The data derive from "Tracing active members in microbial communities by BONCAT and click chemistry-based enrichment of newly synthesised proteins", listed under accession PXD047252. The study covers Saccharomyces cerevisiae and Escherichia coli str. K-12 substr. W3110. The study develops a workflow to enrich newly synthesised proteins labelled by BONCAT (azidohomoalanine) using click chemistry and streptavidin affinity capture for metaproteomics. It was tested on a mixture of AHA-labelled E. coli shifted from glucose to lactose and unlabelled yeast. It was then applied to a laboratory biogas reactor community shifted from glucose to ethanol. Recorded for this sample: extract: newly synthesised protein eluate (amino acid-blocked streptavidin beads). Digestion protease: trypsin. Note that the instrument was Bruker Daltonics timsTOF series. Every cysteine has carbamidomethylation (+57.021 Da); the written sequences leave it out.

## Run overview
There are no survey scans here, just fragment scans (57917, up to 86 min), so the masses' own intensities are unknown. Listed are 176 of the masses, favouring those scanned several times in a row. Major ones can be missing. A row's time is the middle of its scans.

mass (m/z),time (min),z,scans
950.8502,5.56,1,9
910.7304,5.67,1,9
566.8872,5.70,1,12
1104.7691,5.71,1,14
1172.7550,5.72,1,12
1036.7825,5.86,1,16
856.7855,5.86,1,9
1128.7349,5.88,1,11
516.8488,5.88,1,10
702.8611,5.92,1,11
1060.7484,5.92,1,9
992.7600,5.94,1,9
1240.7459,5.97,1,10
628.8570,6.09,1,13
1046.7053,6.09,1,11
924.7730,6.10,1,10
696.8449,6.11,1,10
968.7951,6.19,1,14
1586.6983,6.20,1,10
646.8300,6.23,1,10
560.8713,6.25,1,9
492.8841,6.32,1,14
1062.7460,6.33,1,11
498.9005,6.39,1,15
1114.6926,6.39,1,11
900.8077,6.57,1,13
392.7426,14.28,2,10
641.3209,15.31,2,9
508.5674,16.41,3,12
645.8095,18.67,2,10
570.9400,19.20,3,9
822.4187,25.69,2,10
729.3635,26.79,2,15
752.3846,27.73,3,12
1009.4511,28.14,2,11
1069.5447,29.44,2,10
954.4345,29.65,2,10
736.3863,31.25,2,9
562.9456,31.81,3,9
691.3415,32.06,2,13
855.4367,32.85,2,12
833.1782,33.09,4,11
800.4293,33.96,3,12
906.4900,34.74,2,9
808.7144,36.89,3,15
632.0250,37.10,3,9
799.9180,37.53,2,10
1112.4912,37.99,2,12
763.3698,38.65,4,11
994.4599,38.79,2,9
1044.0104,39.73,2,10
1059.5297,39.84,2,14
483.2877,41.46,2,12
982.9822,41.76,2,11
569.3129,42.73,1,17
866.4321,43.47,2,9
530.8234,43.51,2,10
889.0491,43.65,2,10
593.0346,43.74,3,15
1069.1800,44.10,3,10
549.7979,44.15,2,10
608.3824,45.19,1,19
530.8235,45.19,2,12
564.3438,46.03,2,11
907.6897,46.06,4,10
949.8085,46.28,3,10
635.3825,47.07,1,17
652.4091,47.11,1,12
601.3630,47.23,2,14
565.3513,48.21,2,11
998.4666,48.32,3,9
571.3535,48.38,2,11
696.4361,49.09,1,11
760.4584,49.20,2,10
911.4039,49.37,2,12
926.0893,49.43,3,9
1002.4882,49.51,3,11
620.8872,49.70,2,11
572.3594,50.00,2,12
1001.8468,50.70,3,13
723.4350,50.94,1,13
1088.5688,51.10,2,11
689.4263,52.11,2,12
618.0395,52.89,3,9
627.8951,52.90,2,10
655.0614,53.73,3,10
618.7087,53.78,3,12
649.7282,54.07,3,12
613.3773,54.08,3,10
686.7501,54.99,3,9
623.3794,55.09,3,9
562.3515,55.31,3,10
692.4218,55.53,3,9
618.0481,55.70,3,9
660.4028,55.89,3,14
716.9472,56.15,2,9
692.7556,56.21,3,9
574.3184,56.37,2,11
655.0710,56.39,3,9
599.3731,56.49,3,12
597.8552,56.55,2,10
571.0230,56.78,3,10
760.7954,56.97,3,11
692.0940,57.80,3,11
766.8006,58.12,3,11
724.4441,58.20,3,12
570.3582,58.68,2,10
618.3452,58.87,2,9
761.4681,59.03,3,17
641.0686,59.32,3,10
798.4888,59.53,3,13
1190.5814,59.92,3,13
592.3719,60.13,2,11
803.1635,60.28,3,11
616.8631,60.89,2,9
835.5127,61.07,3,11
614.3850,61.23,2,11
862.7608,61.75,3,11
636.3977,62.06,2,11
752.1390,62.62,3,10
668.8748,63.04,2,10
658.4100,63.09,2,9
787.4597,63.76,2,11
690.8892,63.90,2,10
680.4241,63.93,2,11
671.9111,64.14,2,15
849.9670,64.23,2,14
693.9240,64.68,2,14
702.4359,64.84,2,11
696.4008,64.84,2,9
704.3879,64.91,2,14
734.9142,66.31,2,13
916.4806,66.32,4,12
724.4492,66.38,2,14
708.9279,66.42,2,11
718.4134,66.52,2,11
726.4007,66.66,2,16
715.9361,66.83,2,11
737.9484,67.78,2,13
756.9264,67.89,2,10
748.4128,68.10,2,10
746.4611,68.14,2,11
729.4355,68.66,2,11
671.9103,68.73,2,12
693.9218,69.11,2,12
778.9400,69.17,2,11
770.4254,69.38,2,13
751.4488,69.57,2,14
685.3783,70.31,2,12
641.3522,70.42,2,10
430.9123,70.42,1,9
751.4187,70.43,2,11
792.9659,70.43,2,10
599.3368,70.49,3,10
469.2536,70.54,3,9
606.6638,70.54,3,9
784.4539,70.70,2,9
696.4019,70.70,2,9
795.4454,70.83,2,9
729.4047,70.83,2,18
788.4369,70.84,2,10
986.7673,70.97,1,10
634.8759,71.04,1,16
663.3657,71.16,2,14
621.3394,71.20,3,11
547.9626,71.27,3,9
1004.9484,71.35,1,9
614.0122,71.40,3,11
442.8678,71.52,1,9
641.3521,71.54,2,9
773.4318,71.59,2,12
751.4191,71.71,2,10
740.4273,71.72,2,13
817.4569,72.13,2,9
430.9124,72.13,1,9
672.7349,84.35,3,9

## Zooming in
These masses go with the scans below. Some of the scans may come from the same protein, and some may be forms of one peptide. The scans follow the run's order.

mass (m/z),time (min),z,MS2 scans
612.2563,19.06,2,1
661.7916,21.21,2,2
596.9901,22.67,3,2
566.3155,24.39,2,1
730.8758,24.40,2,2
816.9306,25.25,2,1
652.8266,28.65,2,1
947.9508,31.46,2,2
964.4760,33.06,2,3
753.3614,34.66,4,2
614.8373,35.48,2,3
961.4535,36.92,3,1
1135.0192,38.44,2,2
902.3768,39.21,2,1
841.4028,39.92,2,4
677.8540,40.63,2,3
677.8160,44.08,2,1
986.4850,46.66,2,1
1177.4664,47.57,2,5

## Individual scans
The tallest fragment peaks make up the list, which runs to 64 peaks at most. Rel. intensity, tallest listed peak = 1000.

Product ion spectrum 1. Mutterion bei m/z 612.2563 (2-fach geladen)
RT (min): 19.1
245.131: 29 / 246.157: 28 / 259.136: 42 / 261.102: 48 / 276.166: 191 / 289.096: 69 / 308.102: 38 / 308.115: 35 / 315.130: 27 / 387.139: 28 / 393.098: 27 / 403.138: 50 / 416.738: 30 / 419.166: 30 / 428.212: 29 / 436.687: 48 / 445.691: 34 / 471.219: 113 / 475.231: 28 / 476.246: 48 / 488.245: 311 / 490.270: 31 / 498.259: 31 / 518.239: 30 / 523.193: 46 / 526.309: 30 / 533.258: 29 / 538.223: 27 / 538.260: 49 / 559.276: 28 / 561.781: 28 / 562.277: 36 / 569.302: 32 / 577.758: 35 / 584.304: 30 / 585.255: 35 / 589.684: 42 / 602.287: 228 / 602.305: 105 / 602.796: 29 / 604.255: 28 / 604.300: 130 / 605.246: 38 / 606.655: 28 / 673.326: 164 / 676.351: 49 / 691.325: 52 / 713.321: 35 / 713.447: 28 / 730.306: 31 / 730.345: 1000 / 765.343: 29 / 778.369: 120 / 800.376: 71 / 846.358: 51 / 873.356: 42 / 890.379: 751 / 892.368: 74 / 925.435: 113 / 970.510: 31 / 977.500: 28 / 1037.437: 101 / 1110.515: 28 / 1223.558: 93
Assigned peaks: 276.166 [y2 +TR] | 488.245 [y4 +PD] | 602.287 [y5 +N] | 673.326 [y6 +A] | 730.345 [y7 +G] | 890.379 [y8 +C] | 445.691 [y8^2+] | 1037.437 [y9 +F] | 259.136 [y2-NH3] | 471.219 [y4-NH3] | 585.255 [y5-NH3] | 713.321 [y7-NH3] | 873.356 [y8-NH3] | 436.687 [y8-H2O^2+] | 289.096 [int(CGA)] | 403.138 [int(CGAN)]
Likeliest peptide: DAFCGANPDTR (99%)

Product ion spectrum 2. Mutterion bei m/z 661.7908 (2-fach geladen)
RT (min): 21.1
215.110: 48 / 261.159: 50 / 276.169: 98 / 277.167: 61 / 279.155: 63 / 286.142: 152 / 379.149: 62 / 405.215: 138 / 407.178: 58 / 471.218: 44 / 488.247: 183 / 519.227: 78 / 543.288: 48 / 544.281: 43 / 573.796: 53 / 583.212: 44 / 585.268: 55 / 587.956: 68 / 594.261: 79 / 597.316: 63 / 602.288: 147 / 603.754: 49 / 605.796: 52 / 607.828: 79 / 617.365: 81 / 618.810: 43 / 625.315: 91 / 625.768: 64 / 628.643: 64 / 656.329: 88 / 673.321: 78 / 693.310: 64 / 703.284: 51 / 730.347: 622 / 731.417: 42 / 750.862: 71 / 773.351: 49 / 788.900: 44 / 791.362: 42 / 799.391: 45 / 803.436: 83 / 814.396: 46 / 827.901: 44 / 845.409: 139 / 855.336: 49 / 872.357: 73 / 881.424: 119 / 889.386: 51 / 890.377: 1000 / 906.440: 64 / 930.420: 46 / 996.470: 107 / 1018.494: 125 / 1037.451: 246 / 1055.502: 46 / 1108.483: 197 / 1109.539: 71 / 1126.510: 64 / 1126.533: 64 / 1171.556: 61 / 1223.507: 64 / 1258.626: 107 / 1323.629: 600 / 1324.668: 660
Against scan 1, the neutral mass is about 99.07 Da heavier. The peaks in common include that scan's y2, y4, y5, y6, y7, y8 and y9.
Assigned peaks: 276.169 [y2 +TR] | 488.247 [y4 +PD] | 602.288 [y5 +N] | 673.321 [y6 +A] | 730.347 [y7 +G] | 890.377 [y8 +C] | 1037.451 [y9 +F] | 519.227 [y9^2+] | 1108.483 [y10 +A] | 1223.507 [y11 +D] | 286.142 [b3 +VDA] | 471.218 [y4-NH3] | 585.268 [y5-NH3] | 872.357 [y8-H2O] | 603.754 [y11-NH3^2+] | 703.284 [b7-H2O]
Likeliest peptide: VDAFCGANPDTR (99%)

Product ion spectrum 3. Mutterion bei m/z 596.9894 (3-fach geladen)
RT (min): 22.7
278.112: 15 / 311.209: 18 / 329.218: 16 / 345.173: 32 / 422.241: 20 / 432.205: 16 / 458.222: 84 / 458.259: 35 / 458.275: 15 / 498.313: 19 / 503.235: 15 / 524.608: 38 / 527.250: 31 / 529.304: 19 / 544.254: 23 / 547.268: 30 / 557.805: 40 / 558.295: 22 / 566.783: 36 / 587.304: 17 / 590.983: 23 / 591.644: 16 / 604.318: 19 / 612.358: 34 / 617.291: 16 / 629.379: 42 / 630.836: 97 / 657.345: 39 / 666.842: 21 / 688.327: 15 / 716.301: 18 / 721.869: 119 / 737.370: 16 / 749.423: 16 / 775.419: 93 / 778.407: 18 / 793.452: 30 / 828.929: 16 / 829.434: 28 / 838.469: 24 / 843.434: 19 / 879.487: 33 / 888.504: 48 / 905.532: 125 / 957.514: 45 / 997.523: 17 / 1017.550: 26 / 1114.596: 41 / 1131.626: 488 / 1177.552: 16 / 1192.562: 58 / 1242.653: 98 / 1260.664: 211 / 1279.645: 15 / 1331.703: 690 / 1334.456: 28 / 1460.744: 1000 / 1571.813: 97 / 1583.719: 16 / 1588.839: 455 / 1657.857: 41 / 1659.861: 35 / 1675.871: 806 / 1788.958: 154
Assigned peaks: 629.379 [y5] | 905.532 [y7 +IY] | 1131.626 [y9 +PE] | 1260.664 [y10 +E] | 630.836 [y10^2+] | 1331.703 [y11 +A] | 1460.744 [y12 +E] | 1588.839 [y13 +K] | 1675.871 [y14 +S] | 329.218 [b3 +LSK] | 458.259 [b4 +E] | 997.523 [b9] | 498.313 [y4-NH3] | 612.358 [y5-NH3] | 775.419 [y6-NH3] | 888.504 [y7-NH3] | 1017.550 [y8-NH3] | 1114.596 [y9-NH3] | 557.805 [y9-NH3^2+] | 1242.653 [y10-H2O] | 657.345 [y11-H2O^2+] | 721.869 [y12-H2O^2+] | 1571.813 [y13-NH3] | 1657.857 [y14-H2O] | 829.434 [y14-H2O^2+] | 311.209 [b3-H2O] | 590.983 [precursor-H2O^3+] | 1788.958 [precursor] | 278.112 [int(YN)] | 458.222 [int(KEAE)] | 617.291 [int(PEIYN)] | 688.327 [int(PEIYNA)]
Likeliest peptide: LSKEAEPEIYNAIRR (99%)

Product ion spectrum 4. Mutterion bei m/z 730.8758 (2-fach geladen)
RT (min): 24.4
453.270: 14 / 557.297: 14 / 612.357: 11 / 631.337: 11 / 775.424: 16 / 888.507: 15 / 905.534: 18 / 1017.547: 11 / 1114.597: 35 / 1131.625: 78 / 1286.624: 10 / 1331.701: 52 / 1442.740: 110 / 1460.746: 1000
Against scan 3, the neutral mass is about 328.21 Da lighter. Shared peaks include scan 3's y7, y9 and y11.
Assigned peaks: 905.534 [y7] | 453.270 [y7^2+] | 1131.625 [y9 +PE] | 1331.701 [y11 +AE] | 1286.624 [b11] | 612.357 [y5-NH3] | 775.424 [y6-NH3] | 888.507 [y7-NH3] | 1017.547 [y8-NH3] | 1114.597 [y9-NH3] | 1460.746 [precursor]
Likeliest peptide: EAEPEIYNAIRR (90%)

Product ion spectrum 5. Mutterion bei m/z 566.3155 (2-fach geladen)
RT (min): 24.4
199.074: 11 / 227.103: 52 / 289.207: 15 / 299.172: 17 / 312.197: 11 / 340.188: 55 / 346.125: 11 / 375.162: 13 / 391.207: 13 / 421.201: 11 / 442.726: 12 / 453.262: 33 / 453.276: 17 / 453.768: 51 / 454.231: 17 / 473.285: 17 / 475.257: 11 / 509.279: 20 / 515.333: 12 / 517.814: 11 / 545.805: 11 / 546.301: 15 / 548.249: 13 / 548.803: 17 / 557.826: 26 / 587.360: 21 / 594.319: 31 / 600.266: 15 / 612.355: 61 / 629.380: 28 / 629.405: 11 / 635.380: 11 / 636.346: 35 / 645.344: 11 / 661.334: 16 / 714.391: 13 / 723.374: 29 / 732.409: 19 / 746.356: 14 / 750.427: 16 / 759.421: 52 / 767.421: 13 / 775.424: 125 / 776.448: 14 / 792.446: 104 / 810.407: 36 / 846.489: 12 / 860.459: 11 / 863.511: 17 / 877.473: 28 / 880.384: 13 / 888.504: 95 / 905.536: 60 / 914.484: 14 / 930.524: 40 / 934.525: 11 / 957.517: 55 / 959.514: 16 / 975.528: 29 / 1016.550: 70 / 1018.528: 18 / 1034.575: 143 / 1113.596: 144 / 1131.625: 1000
Compared with scan 4, this peptide measures about 329.12 Da lighter. Shared peaks include that scan's y7 and y7^2+. Shifted by that mass: that scan's b11 to 957.517 (b8 here).
Assigned peaks: 515.333 [y4] | 629.380 [y5 +N] | 792.446 [y6 +Y] | 905.536 [y7 +I] | 453.276 [y7^2+] | 1034.575 [y8 +E] | 227.103 [b2 +PE] | 340.188 [b3 +I] | 957.517 [b8] | 612.355 [y5-NH3] | 775.424 [y6-NH3] | 888.504 [y7-NH3] | 1016.550 [y8-H2O] | 509.279 [y8-NH3^2+] | 600.266 [b5-NH3] | 312.197 [a3] | 1131.625 [precursor] | 299.172 [int(NAI)]
Likeliest peptide: PEIYNAIRR (99%)

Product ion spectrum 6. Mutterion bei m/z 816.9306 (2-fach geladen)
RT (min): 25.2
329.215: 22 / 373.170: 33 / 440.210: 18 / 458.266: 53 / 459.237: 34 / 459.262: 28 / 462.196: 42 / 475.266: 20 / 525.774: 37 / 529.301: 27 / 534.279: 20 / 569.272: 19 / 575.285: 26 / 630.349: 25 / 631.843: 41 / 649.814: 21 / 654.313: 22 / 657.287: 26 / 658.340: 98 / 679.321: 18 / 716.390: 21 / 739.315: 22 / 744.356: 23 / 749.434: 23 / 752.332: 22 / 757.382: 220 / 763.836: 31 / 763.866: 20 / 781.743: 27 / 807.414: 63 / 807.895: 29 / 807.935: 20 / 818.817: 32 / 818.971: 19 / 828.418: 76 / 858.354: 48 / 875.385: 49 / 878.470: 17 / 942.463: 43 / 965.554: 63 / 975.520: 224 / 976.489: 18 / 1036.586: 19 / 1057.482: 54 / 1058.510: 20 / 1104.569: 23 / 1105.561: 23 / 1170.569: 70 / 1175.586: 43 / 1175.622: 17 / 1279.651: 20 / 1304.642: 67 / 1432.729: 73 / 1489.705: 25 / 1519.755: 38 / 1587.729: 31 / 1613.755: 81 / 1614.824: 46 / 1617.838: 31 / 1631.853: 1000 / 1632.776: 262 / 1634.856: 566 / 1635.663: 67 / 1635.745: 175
Relative to scan 3, the neutral mass is about 156.10 Da lighter. Recurring here: that scan's b3 and b4. Moved by the same mass: that scan's y7 to 749.434 (y6 here), y9 to 975.520 (y8 here), y10 to 1104.569 (y9 here), y11 to 1175.622 (y10 here), y12 to 1304.642 (y11 here).
Assigned peaks: 749.434 [y6] | 878.470 [y7 +E] | 975.520 [y8 +P] | 1104.569 [y9 +E] | 1175.622 [y10 +A] | 1304.642 [y11 +E] | 1432.729 [y12 +K] | 1519.755 [y13 +S] | 329.215 [b3 +LSK] | 458.266 [b4 +E] | 529.301 [b5 +A] | 658.340 [b6 +E] | 807.935 [precursor-H2O^2+]
Likeliest peptide: LSKEAEPEIYNAIR (99%)

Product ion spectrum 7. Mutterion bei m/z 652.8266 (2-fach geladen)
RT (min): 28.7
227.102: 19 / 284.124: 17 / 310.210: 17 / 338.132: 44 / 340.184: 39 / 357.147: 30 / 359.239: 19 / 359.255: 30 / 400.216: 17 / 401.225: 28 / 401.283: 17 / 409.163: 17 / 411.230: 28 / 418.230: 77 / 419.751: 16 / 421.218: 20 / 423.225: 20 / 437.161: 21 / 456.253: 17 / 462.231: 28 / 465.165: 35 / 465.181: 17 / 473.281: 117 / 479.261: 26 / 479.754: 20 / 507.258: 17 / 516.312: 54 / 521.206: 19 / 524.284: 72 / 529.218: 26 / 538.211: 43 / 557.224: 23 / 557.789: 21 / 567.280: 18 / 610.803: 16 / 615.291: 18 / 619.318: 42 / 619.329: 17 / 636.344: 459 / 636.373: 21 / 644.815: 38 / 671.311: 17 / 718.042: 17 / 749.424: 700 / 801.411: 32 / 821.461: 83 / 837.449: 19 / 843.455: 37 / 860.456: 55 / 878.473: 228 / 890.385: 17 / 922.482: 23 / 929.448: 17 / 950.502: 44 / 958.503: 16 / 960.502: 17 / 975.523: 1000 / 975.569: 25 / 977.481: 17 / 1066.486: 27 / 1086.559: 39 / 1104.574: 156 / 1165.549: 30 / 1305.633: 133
Relative to scan 6, this peptide measures about 328.21 Da lighter. Shared peaks include that scan's y6, y7, y8 and y9.
Assigned peaks: 359.239 [y3 +AIR] | 473.281 [y4 +N] | 636.344 [y5 +Y] | 749.424 [y6 +I] | 878.473 [y7 +E] | 975.523 [y8 +P] | 1104.574 [y9 +E] | 456.253 [y4-NH3] | 619.318 [y5-NH3] | 860.456 [y7-H2O] | 958.503 [y8-NH3] | 479.261 [y8-H2O^2+] | 479.754 [y8-NH3^2+] | 1086.559 [y9-H2O] | 538.211 [b5-H2O] | 227.102 [int(EP)] | 340.184 [int(PEI)] | 462.231 [int(IYNA)]
Likeliest peptide: EAEPEIYNAIR (99%)

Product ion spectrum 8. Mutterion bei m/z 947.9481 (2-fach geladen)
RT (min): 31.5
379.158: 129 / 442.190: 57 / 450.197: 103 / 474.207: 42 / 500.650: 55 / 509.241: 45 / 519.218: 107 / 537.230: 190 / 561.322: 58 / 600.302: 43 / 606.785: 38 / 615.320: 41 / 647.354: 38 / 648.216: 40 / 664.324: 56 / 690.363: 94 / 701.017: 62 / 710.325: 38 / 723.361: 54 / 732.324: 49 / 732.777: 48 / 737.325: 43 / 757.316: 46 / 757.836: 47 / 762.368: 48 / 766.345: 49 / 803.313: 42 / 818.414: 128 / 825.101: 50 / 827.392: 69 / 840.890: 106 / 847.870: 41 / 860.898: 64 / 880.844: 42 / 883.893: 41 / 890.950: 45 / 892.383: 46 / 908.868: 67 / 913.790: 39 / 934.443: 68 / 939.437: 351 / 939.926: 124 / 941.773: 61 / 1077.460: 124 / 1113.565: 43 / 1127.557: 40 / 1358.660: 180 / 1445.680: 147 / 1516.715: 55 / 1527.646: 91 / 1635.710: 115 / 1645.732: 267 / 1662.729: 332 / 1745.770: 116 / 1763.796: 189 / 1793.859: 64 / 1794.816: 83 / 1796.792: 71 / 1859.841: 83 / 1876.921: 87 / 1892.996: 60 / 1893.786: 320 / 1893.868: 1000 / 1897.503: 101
Assigned peaks: 561.322 [y5] | 690.363 [y6 +E] | 818.414 [y7 +Q] | 1358.660 [y11] | 1445.680 [y12 +S] | 723.361 [y12^2+] | 1516.715 [y13 +A] | 379.158 [b3 +NTY] | 450.197 [b4 +A] | 537.230 [b5 +S] | 1077.460 [b9] | 1662.729 [b14] | 1763.796 [b15 +T] | 519.218 [b5-H2O] | 1645.732 [b14-NH3] | 1745.770 [b15-H2O] | 939.437 [precursor-NH3^2+] | 442.190 [int(SPEQ)]
Likeliest peptide: NTYASPEQWQEKAETL (99%)

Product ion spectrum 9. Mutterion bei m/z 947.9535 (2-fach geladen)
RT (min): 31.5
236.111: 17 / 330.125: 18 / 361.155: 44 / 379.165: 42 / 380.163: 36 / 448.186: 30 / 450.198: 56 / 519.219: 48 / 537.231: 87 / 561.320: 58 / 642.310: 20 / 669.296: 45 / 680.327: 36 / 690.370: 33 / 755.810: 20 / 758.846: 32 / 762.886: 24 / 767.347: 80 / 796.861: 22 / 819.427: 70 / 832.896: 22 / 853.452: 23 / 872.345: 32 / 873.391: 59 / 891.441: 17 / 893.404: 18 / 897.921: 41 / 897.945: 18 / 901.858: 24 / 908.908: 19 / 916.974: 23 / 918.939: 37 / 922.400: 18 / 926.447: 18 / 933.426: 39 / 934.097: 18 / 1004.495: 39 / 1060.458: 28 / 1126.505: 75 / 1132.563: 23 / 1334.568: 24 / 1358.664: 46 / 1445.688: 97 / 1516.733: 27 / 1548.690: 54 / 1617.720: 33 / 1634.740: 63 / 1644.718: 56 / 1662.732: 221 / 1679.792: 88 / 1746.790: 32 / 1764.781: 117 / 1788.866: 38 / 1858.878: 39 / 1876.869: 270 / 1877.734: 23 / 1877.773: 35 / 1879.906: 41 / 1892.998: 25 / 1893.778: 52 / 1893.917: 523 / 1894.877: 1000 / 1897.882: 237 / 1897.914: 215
Same precursor as scan 8 and at about the same time. The peaks in common include that scan's b4, b5, b14, y5, y6, y11, y12 and y13.
Assigned peaks: 561.320 [y5] | 690.370 [y6 +E] | 1004.495 [y8 +WQ] | 1132.563 [y9 +Q] | 1358.664 [y11 +PE] | 1445.688 [y12 +S] | 1516.733 [y13 +A] | 1679.792 [y14 +Y] | 379.165 [b3 +NTY] | 450.198 [b4 +A] | 537.231 [b5 +S] | 1334.568 [b11] | 767.347 [b13^2+ +KA] | 1662.732 [b14 +E] | 361.155 [b3-H2O] | 519.219 [b5-H2O] | 1060.458 [b9-NH3] | 758.846 [b13-NH3^2+] | 1644.718 [b14-H2O] | 1746.790 [b15-NH3] | 873.391 [b15-H2O^2+] | 1634.740 [a14] | 1894.877 [precursor] | 669.296 [int(PEQWQ)]
Likeliest peptide: NTYASPEQWQEKAETL (90%)

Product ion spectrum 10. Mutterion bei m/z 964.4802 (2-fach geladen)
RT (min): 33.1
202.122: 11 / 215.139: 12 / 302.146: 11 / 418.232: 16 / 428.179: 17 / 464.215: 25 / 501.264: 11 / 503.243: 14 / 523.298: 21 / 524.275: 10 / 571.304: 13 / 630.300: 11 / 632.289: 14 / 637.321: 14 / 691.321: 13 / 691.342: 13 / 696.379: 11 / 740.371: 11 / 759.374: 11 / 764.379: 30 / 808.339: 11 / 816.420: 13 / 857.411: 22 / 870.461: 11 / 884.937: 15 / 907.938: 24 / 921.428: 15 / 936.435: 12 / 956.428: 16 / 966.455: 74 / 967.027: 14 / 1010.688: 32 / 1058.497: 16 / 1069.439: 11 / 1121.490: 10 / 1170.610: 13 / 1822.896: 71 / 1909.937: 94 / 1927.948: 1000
Assigned peaks: 870.461 [y8] | 1170.610 [y10 +YH] | 764.379 [y13^2+ +QTQ] | 857.411 [y15^2+ +AD] | 907.938 [y16^2+ +T] | 215.139 [b2 +LT] | 630.300 [b6] | 921.428 [b8 +QY] | 1058.497 [b9 +H] | 691.342 [y12-H2O^2+] | 740.371 [b7-H2O] | 1927.948 [precursor]
Likeliest peptide: LTADQTQYHFLSGFTAK (90%)

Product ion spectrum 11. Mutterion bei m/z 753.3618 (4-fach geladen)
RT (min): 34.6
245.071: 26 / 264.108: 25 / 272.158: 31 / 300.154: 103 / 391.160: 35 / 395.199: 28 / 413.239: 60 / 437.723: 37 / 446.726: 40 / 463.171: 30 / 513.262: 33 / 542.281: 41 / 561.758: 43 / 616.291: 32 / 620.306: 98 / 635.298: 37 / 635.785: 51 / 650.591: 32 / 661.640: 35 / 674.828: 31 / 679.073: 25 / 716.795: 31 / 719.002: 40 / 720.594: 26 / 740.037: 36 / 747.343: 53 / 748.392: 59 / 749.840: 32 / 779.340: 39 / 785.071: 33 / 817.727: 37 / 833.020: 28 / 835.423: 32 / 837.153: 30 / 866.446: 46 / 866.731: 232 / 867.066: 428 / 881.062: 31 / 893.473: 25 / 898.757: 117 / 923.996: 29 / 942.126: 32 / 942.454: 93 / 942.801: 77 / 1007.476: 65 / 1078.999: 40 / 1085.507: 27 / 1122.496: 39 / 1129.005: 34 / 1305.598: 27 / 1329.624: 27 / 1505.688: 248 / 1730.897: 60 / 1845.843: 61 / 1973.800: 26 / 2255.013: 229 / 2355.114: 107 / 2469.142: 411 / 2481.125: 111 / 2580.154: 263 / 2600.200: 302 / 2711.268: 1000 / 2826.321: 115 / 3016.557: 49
Assigned peaks: 620.306 [y5] | 748.392 [y6 +K] | 835.423 [y7 +S] | 446.726 [y8^2+ +G] | 1007.476 [y9 +D] | 1122.496 [y10 +D] | 561.758 [y10^2+] | 635.298 [y11^2+ +F] | 719.002 [y19^3+] | 2355.114 [y21 +VT] | 2469.142 [y22 +N] | 866.731 [y23^3+ +E] | 2711.268 [y24 +L] | 942.126 [y25^3+ +L] | 300.154 [b3 +DAL] | 413.239 [b4 +L] | 542.281 [b5 +E] | 437.723 [y8-H2O^2+] | 2580.154 [y23-H2O] | 272.158 [a3] | 867.066 [y23^3+ 13C] | 942.454 [y25^3+ 13C]
Likeliest peptide: DALLENVTVREDGTIDFDDGSKTENTR (99%)

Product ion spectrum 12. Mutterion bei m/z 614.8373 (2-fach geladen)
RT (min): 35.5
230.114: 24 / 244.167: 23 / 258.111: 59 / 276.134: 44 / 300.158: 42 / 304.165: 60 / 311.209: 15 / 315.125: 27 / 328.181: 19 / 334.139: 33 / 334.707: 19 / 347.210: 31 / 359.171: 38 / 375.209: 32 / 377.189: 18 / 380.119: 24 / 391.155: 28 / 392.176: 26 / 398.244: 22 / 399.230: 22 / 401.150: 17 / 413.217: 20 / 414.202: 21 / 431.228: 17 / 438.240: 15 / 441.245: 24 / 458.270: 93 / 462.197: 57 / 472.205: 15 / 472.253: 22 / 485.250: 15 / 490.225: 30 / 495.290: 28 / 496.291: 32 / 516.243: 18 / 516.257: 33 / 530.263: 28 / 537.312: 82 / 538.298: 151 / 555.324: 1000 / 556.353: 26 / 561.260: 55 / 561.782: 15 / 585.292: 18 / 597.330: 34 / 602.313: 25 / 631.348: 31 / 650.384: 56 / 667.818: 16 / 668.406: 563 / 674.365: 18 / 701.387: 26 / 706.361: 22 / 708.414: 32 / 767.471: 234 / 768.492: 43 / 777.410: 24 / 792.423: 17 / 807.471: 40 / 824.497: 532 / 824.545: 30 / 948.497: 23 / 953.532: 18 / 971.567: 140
Assigned peaks: 458.270 [y4] | 555.324 [y5 +P] | 668.406 [y6 +L] | 334.707 [y6^2+] | 767.471 [y7 +V] | 824.497 [y8 +G] | 971.567 [y9 +F] | 258.111 [b3 +ADA] | 462.197 [b5 +FG] | 561.260 [b6 +V] | 441.245 [y4-NH3] | 537.312 [y5-H2O] | 538.298 [y5-NH3] | 807.471 [y8-NH3] | 230.114 [a3] | 276.134 [int(AFG)] | 304.165 [int(FGV)] | 334.139 [int(DAF)]
Likeliest peptide: ADAFGVLPPVSR (99%)

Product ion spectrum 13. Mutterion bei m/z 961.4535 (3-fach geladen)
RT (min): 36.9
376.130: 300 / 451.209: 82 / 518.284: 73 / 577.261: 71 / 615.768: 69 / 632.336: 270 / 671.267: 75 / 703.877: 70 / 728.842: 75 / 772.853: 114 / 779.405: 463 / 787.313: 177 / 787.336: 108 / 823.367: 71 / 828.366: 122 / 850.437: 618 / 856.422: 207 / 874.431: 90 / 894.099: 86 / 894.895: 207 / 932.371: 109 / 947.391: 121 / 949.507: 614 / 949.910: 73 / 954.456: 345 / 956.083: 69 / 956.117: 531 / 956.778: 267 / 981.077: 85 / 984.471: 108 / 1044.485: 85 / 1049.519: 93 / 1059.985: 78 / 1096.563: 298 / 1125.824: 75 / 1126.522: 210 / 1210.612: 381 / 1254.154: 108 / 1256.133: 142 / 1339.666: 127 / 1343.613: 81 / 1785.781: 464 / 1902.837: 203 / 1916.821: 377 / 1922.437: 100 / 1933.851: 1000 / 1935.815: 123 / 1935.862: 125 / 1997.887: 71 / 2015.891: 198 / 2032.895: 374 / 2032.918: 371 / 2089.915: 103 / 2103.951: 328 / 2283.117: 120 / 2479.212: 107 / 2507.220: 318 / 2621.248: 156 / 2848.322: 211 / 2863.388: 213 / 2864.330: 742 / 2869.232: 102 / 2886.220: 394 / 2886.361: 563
Assigned peaks: 518.284 [y4] | 632.336 [y5 +N] | 779.405 [y6 +F] | 850.437 [y7 +A] | 949.507 [y8 +V] | 1096.563 [y9 +F] | 1210.612 [y10 +N] | 1339.666 [y11 +E] | 984.471 [y17^2+] | 2507.220 [y21] | 2621.248 [y22 +N] | 874.431 [y22^3+] | 376.130 [b3 +CTN] | 787.313 [b6 +PQW] | 728.842 [b12^2+] | 1933.851 [b16] | 2032.918 [b17 +V] | 2103.951 [b18 +A] | 828.366 [b14-NH3^2+] | 1916.821 [b16-NH3] | 2015.891 [b17-NH3]
Likeliest peptide: CTNPQWKEQGLNSENFVAFNLTER (99%)

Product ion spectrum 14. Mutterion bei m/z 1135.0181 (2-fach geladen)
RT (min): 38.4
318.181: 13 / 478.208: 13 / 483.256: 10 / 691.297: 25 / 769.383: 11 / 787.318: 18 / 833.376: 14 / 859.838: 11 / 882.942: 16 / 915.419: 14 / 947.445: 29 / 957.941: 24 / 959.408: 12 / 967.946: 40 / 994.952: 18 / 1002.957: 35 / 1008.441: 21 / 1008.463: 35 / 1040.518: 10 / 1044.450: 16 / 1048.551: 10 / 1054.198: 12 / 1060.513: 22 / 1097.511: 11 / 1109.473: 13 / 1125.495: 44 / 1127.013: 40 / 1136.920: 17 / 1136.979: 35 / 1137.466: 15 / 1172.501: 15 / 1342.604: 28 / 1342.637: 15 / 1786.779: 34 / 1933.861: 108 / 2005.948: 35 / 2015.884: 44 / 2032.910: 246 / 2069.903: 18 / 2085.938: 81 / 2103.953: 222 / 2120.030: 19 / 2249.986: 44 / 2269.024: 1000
Against scan 13, this peptide measures about 613.32 Da lighter. The peaks in common include that scan's b6, b16, b17 and b18. Moved by the same mass: that scan's y9 to 483.256 (y4 here).
Assigned peaks: 483.256 [y4] | 1040.518 [y9] | 1097.511 [y10 +G] | 947.445 [y16^2+] | 787.318 [b6] | 915.419 [b7 +K] | 1044.450 [b8 +E] | 1172.501 [b9 +Q] | 1342.637 [b11 +GL] | 1786.779 [b15] | 1933.861 [b16 +F] | 2032.910 [b17 +V] | 2103.953 [b18 +A] | 318.181 [y3-H2O] | 2015.884 [b17-NH3] | 1008.441 [b17-NH3^2+] | 2085.938 [b18-H2O] | 2269.024 [precursor]
Likeliest peptide: CTNPQWKEQGLNSENFVAF (99%)

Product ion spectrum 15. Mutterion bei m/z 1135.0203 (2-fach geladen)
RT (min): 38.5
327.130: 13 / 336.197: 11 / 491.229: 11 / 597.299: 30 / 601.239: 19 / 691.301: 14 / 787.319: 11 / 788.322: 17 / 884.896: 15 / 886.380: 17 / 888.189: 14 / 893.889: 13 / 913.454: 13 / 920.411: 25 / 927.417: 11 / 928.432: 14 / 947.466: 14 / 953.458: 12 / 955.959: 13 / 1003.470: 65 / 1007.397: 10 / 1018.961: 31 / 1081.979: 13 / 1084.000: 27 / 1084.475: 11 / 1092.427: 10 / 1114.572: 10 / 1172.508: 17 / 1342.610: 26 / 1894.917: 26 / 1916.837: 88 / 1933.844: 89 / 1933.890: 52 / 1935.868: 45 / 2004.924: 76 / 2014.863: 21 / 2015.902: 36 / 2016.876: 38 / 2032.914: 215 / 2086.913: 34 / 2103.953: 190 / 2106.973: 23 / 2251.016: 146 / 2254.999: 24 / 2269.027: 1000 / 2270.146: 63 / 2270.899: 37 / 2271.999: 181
Same precursor as scan 14 and at about the same time. Shared peaks include scan 14's b6, b9, b11, b16, b17, b18 and y16^2+.
Assigned peaks: 336.197 [y3 +VAF] | 597.299 [y5 +NF] | 927.417 [y8 +NSE] | 947.466 [y16^2+] | 601.239 [b5] | 787.319 [b6 +W] | 1172.508 [b9 +KEQ] | 1342.610 [b11 +GL] | 893.889 [b15^2+] | 1933.844 [b16 +F] | 2032.914 [b17 +V] | 2103.953 [b18 +A] | 884.896 [b15-H2O^2+] | 1916.837 [b16-NH3] | 2015.902 [b17-NH3] | 2086.913 [b18-NH3] | 2004.924 [a17] | 2269.027 [precursor]
Likeliest peptide: CTNPQWKEQGLNSENFVAF (99%)

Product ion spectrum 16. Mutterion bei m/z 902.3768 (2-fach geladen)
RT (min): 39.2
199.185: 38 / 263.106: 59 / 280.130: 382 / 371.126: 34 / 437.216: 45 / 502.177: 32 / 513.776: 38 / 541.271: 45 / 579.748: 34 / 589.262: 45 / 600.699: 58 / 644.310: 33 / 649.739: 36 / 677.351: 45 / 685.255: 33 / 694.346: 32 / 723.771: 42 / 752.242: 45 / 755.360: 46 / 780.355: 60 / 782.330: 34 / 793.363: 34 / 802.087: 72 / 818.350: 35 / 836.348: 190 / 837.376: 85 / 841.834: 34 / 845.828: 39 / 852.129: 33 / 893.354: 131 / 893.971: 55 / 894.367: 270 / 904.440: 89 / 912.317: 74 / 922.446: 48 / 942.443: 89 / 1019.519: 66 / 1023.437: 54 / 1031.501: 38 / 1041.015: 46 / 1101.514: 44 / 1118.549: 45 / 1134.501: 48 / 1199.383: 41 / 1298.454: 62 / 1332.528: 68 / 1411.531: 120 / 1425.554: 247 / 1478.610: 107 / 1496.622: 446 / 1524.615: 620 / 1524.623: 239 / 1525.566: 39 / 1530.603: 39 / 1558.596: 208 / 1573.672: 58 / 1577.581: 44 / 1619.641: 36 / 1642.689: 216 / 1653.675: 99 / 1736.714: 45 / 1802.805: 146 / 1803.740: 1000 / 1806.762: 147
Assigned peaks: 280.130 [y2 +FN] | 1577.581 [y14] | 845.828 [y15^2+ +I] | 780.355 [b7] | 837.376 [b8 +G] | 1023.437 [b9 +W] | 1425.554 [b13] | 1524.623 [b14 +V] | 836.348 [b15^2+ +F] | 263.106 [y2-NH3] | 1653.675 [b15-H2O] | 1496.622 [a14] | 893.354 [precursor-H2O^2+] | 1803.740 [precursor]
Likeliest peptide: LIGDDEHGWDDDGVFN (99%)

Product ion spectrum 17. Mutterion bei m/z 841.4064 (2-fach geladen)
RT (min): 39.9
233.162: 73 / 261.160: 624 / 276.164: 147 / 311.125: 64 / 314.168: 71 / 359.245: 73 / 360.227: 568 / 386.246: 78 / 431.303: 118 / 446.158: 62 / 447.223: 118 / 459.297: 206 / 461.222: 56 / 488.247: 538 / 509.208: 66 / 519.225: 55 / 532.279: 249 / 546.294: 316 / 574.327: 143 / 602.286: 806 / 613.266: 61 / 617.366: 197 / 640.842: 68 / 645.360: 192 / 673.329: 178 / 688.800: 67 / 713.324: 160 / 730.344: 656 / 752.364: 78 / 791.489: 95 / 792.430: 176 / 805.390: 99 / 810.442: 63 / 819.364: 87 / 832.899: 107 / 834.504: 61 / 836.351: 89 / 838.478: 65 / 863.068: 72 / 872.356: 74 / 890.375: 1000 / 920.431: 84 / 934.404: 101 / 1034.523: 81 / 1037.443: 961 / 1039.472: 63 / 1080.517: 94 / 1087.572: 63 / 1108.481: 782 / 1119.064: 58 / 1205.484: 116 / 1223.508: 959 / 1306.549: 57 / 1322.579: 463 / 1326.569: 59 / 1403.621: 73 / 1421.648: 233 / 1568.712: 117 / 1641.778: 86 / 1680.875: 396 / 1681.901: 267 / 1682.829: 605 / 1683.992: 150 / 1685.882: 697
Compared with scan 2, this peptide measures about 359.23 Da heavier. Shared peaks include scan 2's y5, y6, y7, y8, y9, y9^2+, y10 and y11. Moved by the same mass: scan 2's b3 to 645.360 (b6 here).
Assigned peaks: 276.164 [y2 +TR] | 488.247 [y4 +PD] | 602.286 [y5 +N] | 673.329 [y6 +A] | 730.344 [y7 +G] | 890.375 [y8 +C] | 1037.443 [y9 +F] | 519.225 [y9^2+] | 1108.481 [y10 +A] | 1223.508 [y11 +D] | 1322.579 [y12 +V] | 1421.648 [y13 +V] | 1568.712 [y14 +F] | 261.160 [b2 +LF] | 360.227 [b3 +V] | 459.297 [b4 +V] | 574.327 [b5 +D] | 645.360 [b6 +A] | 792.430 [b7 +F] | 1080.517 [b10 +CGA] | 713.324 [y7-NH3] | 872.356 [y8-H2O] | 1205.484 [y11-H2O] | 1403.621 [y13-H2O] | 233.162 [a2] | 431.303 [a4] | 617.366 [a6] | 832.899 [precursor-NH3^2+] | 314.168 [int(VVD)]
Likeliest peptide: LFVVDAFCGANPDTR (99%)

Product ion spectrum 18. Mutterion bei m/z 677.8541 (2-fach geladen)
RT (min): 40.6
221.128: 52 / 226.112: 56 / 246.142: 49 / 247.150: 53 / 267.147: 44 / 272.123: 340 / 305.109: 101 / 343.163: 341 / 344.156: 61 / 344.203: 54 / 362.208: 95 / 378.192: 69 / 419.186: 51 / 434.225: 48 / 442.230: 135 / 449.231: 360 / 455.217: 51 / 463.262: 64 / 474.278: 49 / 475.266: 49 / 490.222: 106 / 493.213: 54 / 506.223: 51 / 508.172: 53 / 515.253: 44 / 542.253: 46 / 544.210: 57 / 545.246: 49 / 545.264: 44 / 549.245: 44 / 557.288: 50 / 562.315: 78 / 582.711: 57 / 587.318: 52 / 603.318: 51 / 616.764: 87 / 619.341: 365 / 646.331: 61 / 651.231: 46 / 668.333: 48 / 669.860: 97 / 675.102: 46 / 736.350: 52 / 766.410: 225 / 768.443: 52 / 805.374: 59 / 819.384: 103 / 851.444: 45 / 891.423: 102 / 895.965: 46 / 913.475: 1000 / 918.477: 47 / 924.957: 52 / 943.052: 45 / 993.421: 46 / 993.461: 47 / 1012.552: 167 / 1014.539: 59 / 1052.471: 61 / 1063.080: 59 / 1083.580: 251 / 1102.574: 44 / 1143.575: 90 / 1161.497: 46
Assigned peaks: 362.208 [y4] | 449.231 [y5 +S] | 562.315 [y6 +L] | 619.341 [y7 +G] | 766.410 [y8 +F] | 913.475 [y9 +F] | 1012.552 [y10 +V] | 1083.580 [y11 +A] | 272.123 [b3 +GDV] | 343.163 [b4 +A] | 442.230 [b5 +V]
Likeliest peptide: GDVAVFFGLSGTGK (99%)

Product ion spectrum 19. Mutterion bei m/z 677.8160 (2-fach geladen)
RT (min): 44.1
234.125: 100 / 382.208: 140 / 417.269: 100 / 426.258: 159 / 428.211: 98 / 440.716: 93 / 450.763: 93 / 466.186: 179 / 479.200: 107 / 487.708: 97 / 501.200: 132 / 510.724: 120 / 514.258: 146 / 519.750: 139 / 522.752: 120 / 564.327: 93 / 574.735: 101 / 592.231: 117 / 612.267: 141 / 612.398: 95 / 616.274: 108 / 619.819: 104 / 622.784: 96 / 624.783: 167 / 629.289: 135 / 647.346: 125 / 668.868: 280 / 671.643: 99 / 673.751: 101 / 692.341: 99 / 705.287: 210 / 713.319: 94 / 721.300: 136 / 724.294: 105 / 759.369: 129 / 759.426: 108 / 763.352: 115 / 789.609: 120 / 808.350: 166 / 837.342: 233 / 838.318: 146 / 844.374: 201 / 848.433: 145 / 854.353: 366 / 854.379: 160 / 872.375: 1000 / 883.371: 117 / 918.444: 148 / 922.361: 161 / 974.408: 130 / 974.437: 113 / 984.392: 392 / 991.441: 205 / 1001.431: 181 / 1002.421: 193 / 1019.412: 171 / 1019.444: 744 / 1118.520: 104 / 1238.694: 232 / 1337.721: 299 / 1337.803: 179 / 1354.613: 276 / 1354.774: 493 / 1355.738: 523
Against scan 14, this peptide measures about 914.40 Da lighter. Moved by the same mass: that scan's b15 to 872.375 (b8 here), b16 to 1019.444 (b9 here), b17 to 1118.520 (b10 here).
Assigned peaks: 428.211 [b4] | 629.289 [b6 +NS] | 872.375 [b8 +EN] | 1019.444 [b9 +F] | 1118.520 [b10 +V] | 612.267 [b6-NH3] | 1001.431 [b9-H2O] | 1002.421 [b9-NH3] | 844.374 [a8] | 991.441 [a9]
Likeliest peptide: EQGLNSENFVAF (75%)

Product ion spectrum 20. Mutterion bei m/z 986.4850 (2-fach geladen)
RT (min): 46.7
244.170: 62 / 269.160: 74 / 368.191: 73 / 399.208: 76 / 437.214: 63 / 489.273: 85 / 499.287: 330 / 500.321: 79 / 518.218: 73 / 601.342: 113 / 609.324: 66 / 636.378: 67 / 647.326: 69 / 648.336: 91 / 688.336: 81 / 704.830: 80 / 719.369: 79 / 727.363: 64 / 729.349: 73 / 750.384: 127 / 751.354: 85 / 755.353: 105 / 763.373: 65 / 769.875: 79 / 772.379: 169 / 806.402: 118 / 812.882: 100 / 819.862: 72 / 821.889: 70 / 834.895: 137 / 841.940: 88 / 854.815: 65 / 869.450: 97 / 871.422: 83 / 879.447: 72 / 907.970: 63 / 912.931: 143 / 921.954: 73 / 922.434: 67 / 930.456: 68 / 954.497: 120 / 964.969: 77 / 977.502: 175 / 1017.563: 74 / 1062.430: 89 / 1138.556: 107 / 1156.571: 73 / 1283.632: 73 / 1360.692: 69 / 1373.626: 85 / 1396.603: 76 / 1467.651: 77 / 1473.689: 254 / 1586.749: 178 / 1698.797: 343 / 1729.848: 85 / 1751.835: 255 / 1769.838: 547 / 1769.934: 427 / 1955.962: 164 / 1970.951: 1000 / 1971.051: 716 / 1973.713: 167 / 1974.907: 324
Assigned peaks: 499.287 [y6] | 489.273 [b4] | 750.384 [b6 +NF] | 1156.571 [b9 +DKY] | 1473.689 [b12 +TDT] | 1698.797 [b15 +PAG] | 1769.838 [b16 +A] | 1138.556 [b9-H2O] | 812.882 [b14-NH3^2+] | 1751.835 [b16-H2O] | 368.191 [int(PAGAA)]
Likeliest peptide: LFIDNFDKYTDTPAGAAL (85%)

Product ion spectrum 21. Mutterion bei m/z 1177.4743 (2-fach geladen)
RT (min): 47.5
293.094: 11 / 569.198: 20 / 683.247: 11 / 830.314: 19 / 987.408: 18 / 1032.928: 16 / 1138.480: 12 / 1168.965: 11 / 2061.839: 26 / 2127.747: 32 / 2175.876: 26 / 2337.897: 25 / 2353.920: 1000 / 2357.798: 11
Assigned peaks: 293.094 [y3 +GGC] | 569.198 [y5 +FE] | 683.247 [y6 +N] | 830.314 [y7 +F] | 2127.747 [y19] | 1138.480 [b10] | 2061.839 [b18] | 2175.876 [b20 +GG] | 1168.965 [precursor-NH3^2+] | 2353.920 [precursor]
Likeliest peptide: LIGDDEHGWDDDGVFNFEGGC (90%)

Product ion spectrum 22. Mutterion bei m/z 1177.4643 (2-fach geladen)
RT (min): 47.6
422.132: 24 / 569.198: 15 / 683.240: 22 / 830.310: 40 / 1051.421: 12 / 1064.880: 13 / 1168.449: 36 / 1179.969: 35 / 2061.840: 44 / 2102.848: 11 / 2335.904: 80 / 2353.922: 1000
Same precursor as scan 21 and at about the same time. Recurring here: that scan's b18, y5, y6 and y7.
Assigned peaks: 422.132 [y4] | 569.198 [y5 +F] | 683.240 [y6 +N] | 830.310 [y7 +F] | 2061.840 [b18] | 1051.421 [b19-NH3^2+] | 1168.449 [precursor-H2O^2+] | 2353.922 [precursor]
Likeliest peptide: LIGDDEHGWDDDGVFNFEGGC (90%)

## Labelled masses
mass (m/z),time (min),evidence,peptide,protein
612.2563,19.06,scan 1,DAFCGANPDTR,pckA
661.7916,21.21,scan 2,VDAFCGANPDTR,pckA
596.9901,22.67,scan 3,LSKEAEPEIYNAIRR,pckA
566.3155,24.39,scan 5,PEIYNAIRR,pckA
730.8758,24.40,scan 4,EAEPEIYNAIRR,pckA
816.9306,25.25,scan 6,LSKEAEPEIYNAIR,pckA
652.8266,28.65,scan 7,EAEPEIYNAIR,pckA
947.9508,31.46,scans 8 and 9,NTYASPEQWQEKAETL,pckA
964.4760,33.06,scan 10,LTADQTQYHFLSGFTAK,pckA
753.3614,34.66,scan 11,DALLENVTVREDGTIDFDDGSKTENTR,pckA
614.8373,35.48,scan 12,ADAFGVLPPVSR,pckA
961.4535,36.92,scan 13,CTNPQWKEQGLNSENFVAFNLTER,pckA
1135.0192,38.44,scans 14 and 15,CTNPQWKEQGLNSENFVAF,pckA
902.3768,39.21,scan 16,LIGDDEHGWDDDGVFN,pckA
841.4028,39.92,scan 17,LFVVDAFCGANPDTR,pckA
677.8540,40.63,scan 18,GDVAVFFGLSGTGK,pckA
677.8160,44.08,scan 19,EQGLNSENFVAF (uncertain),"pckA, if the peptide is right"
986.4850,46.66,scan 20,LFIDNFDKYTDTPAGAAL,pckA
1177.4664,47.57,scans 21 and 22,LIGDDEHGWDDDGVFNFEGGC,pckA

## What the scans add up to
- Scans 1, 2, 3, 4, 5, 6, 7, 8, 9, 10, 11, 12, 13, 14, 15, 16, 17, 18, 20, 21 and 22: 18 peptides of Phosphoenolpyruvate carboxykinase (ATP) (pckA, Q8X733). These scans cover residues 118-132, 175-198, 241-254, 265-285, 292-333, 362-390, 498-513 and 516-533 of its 540 residues. Scan 19 may belong here too.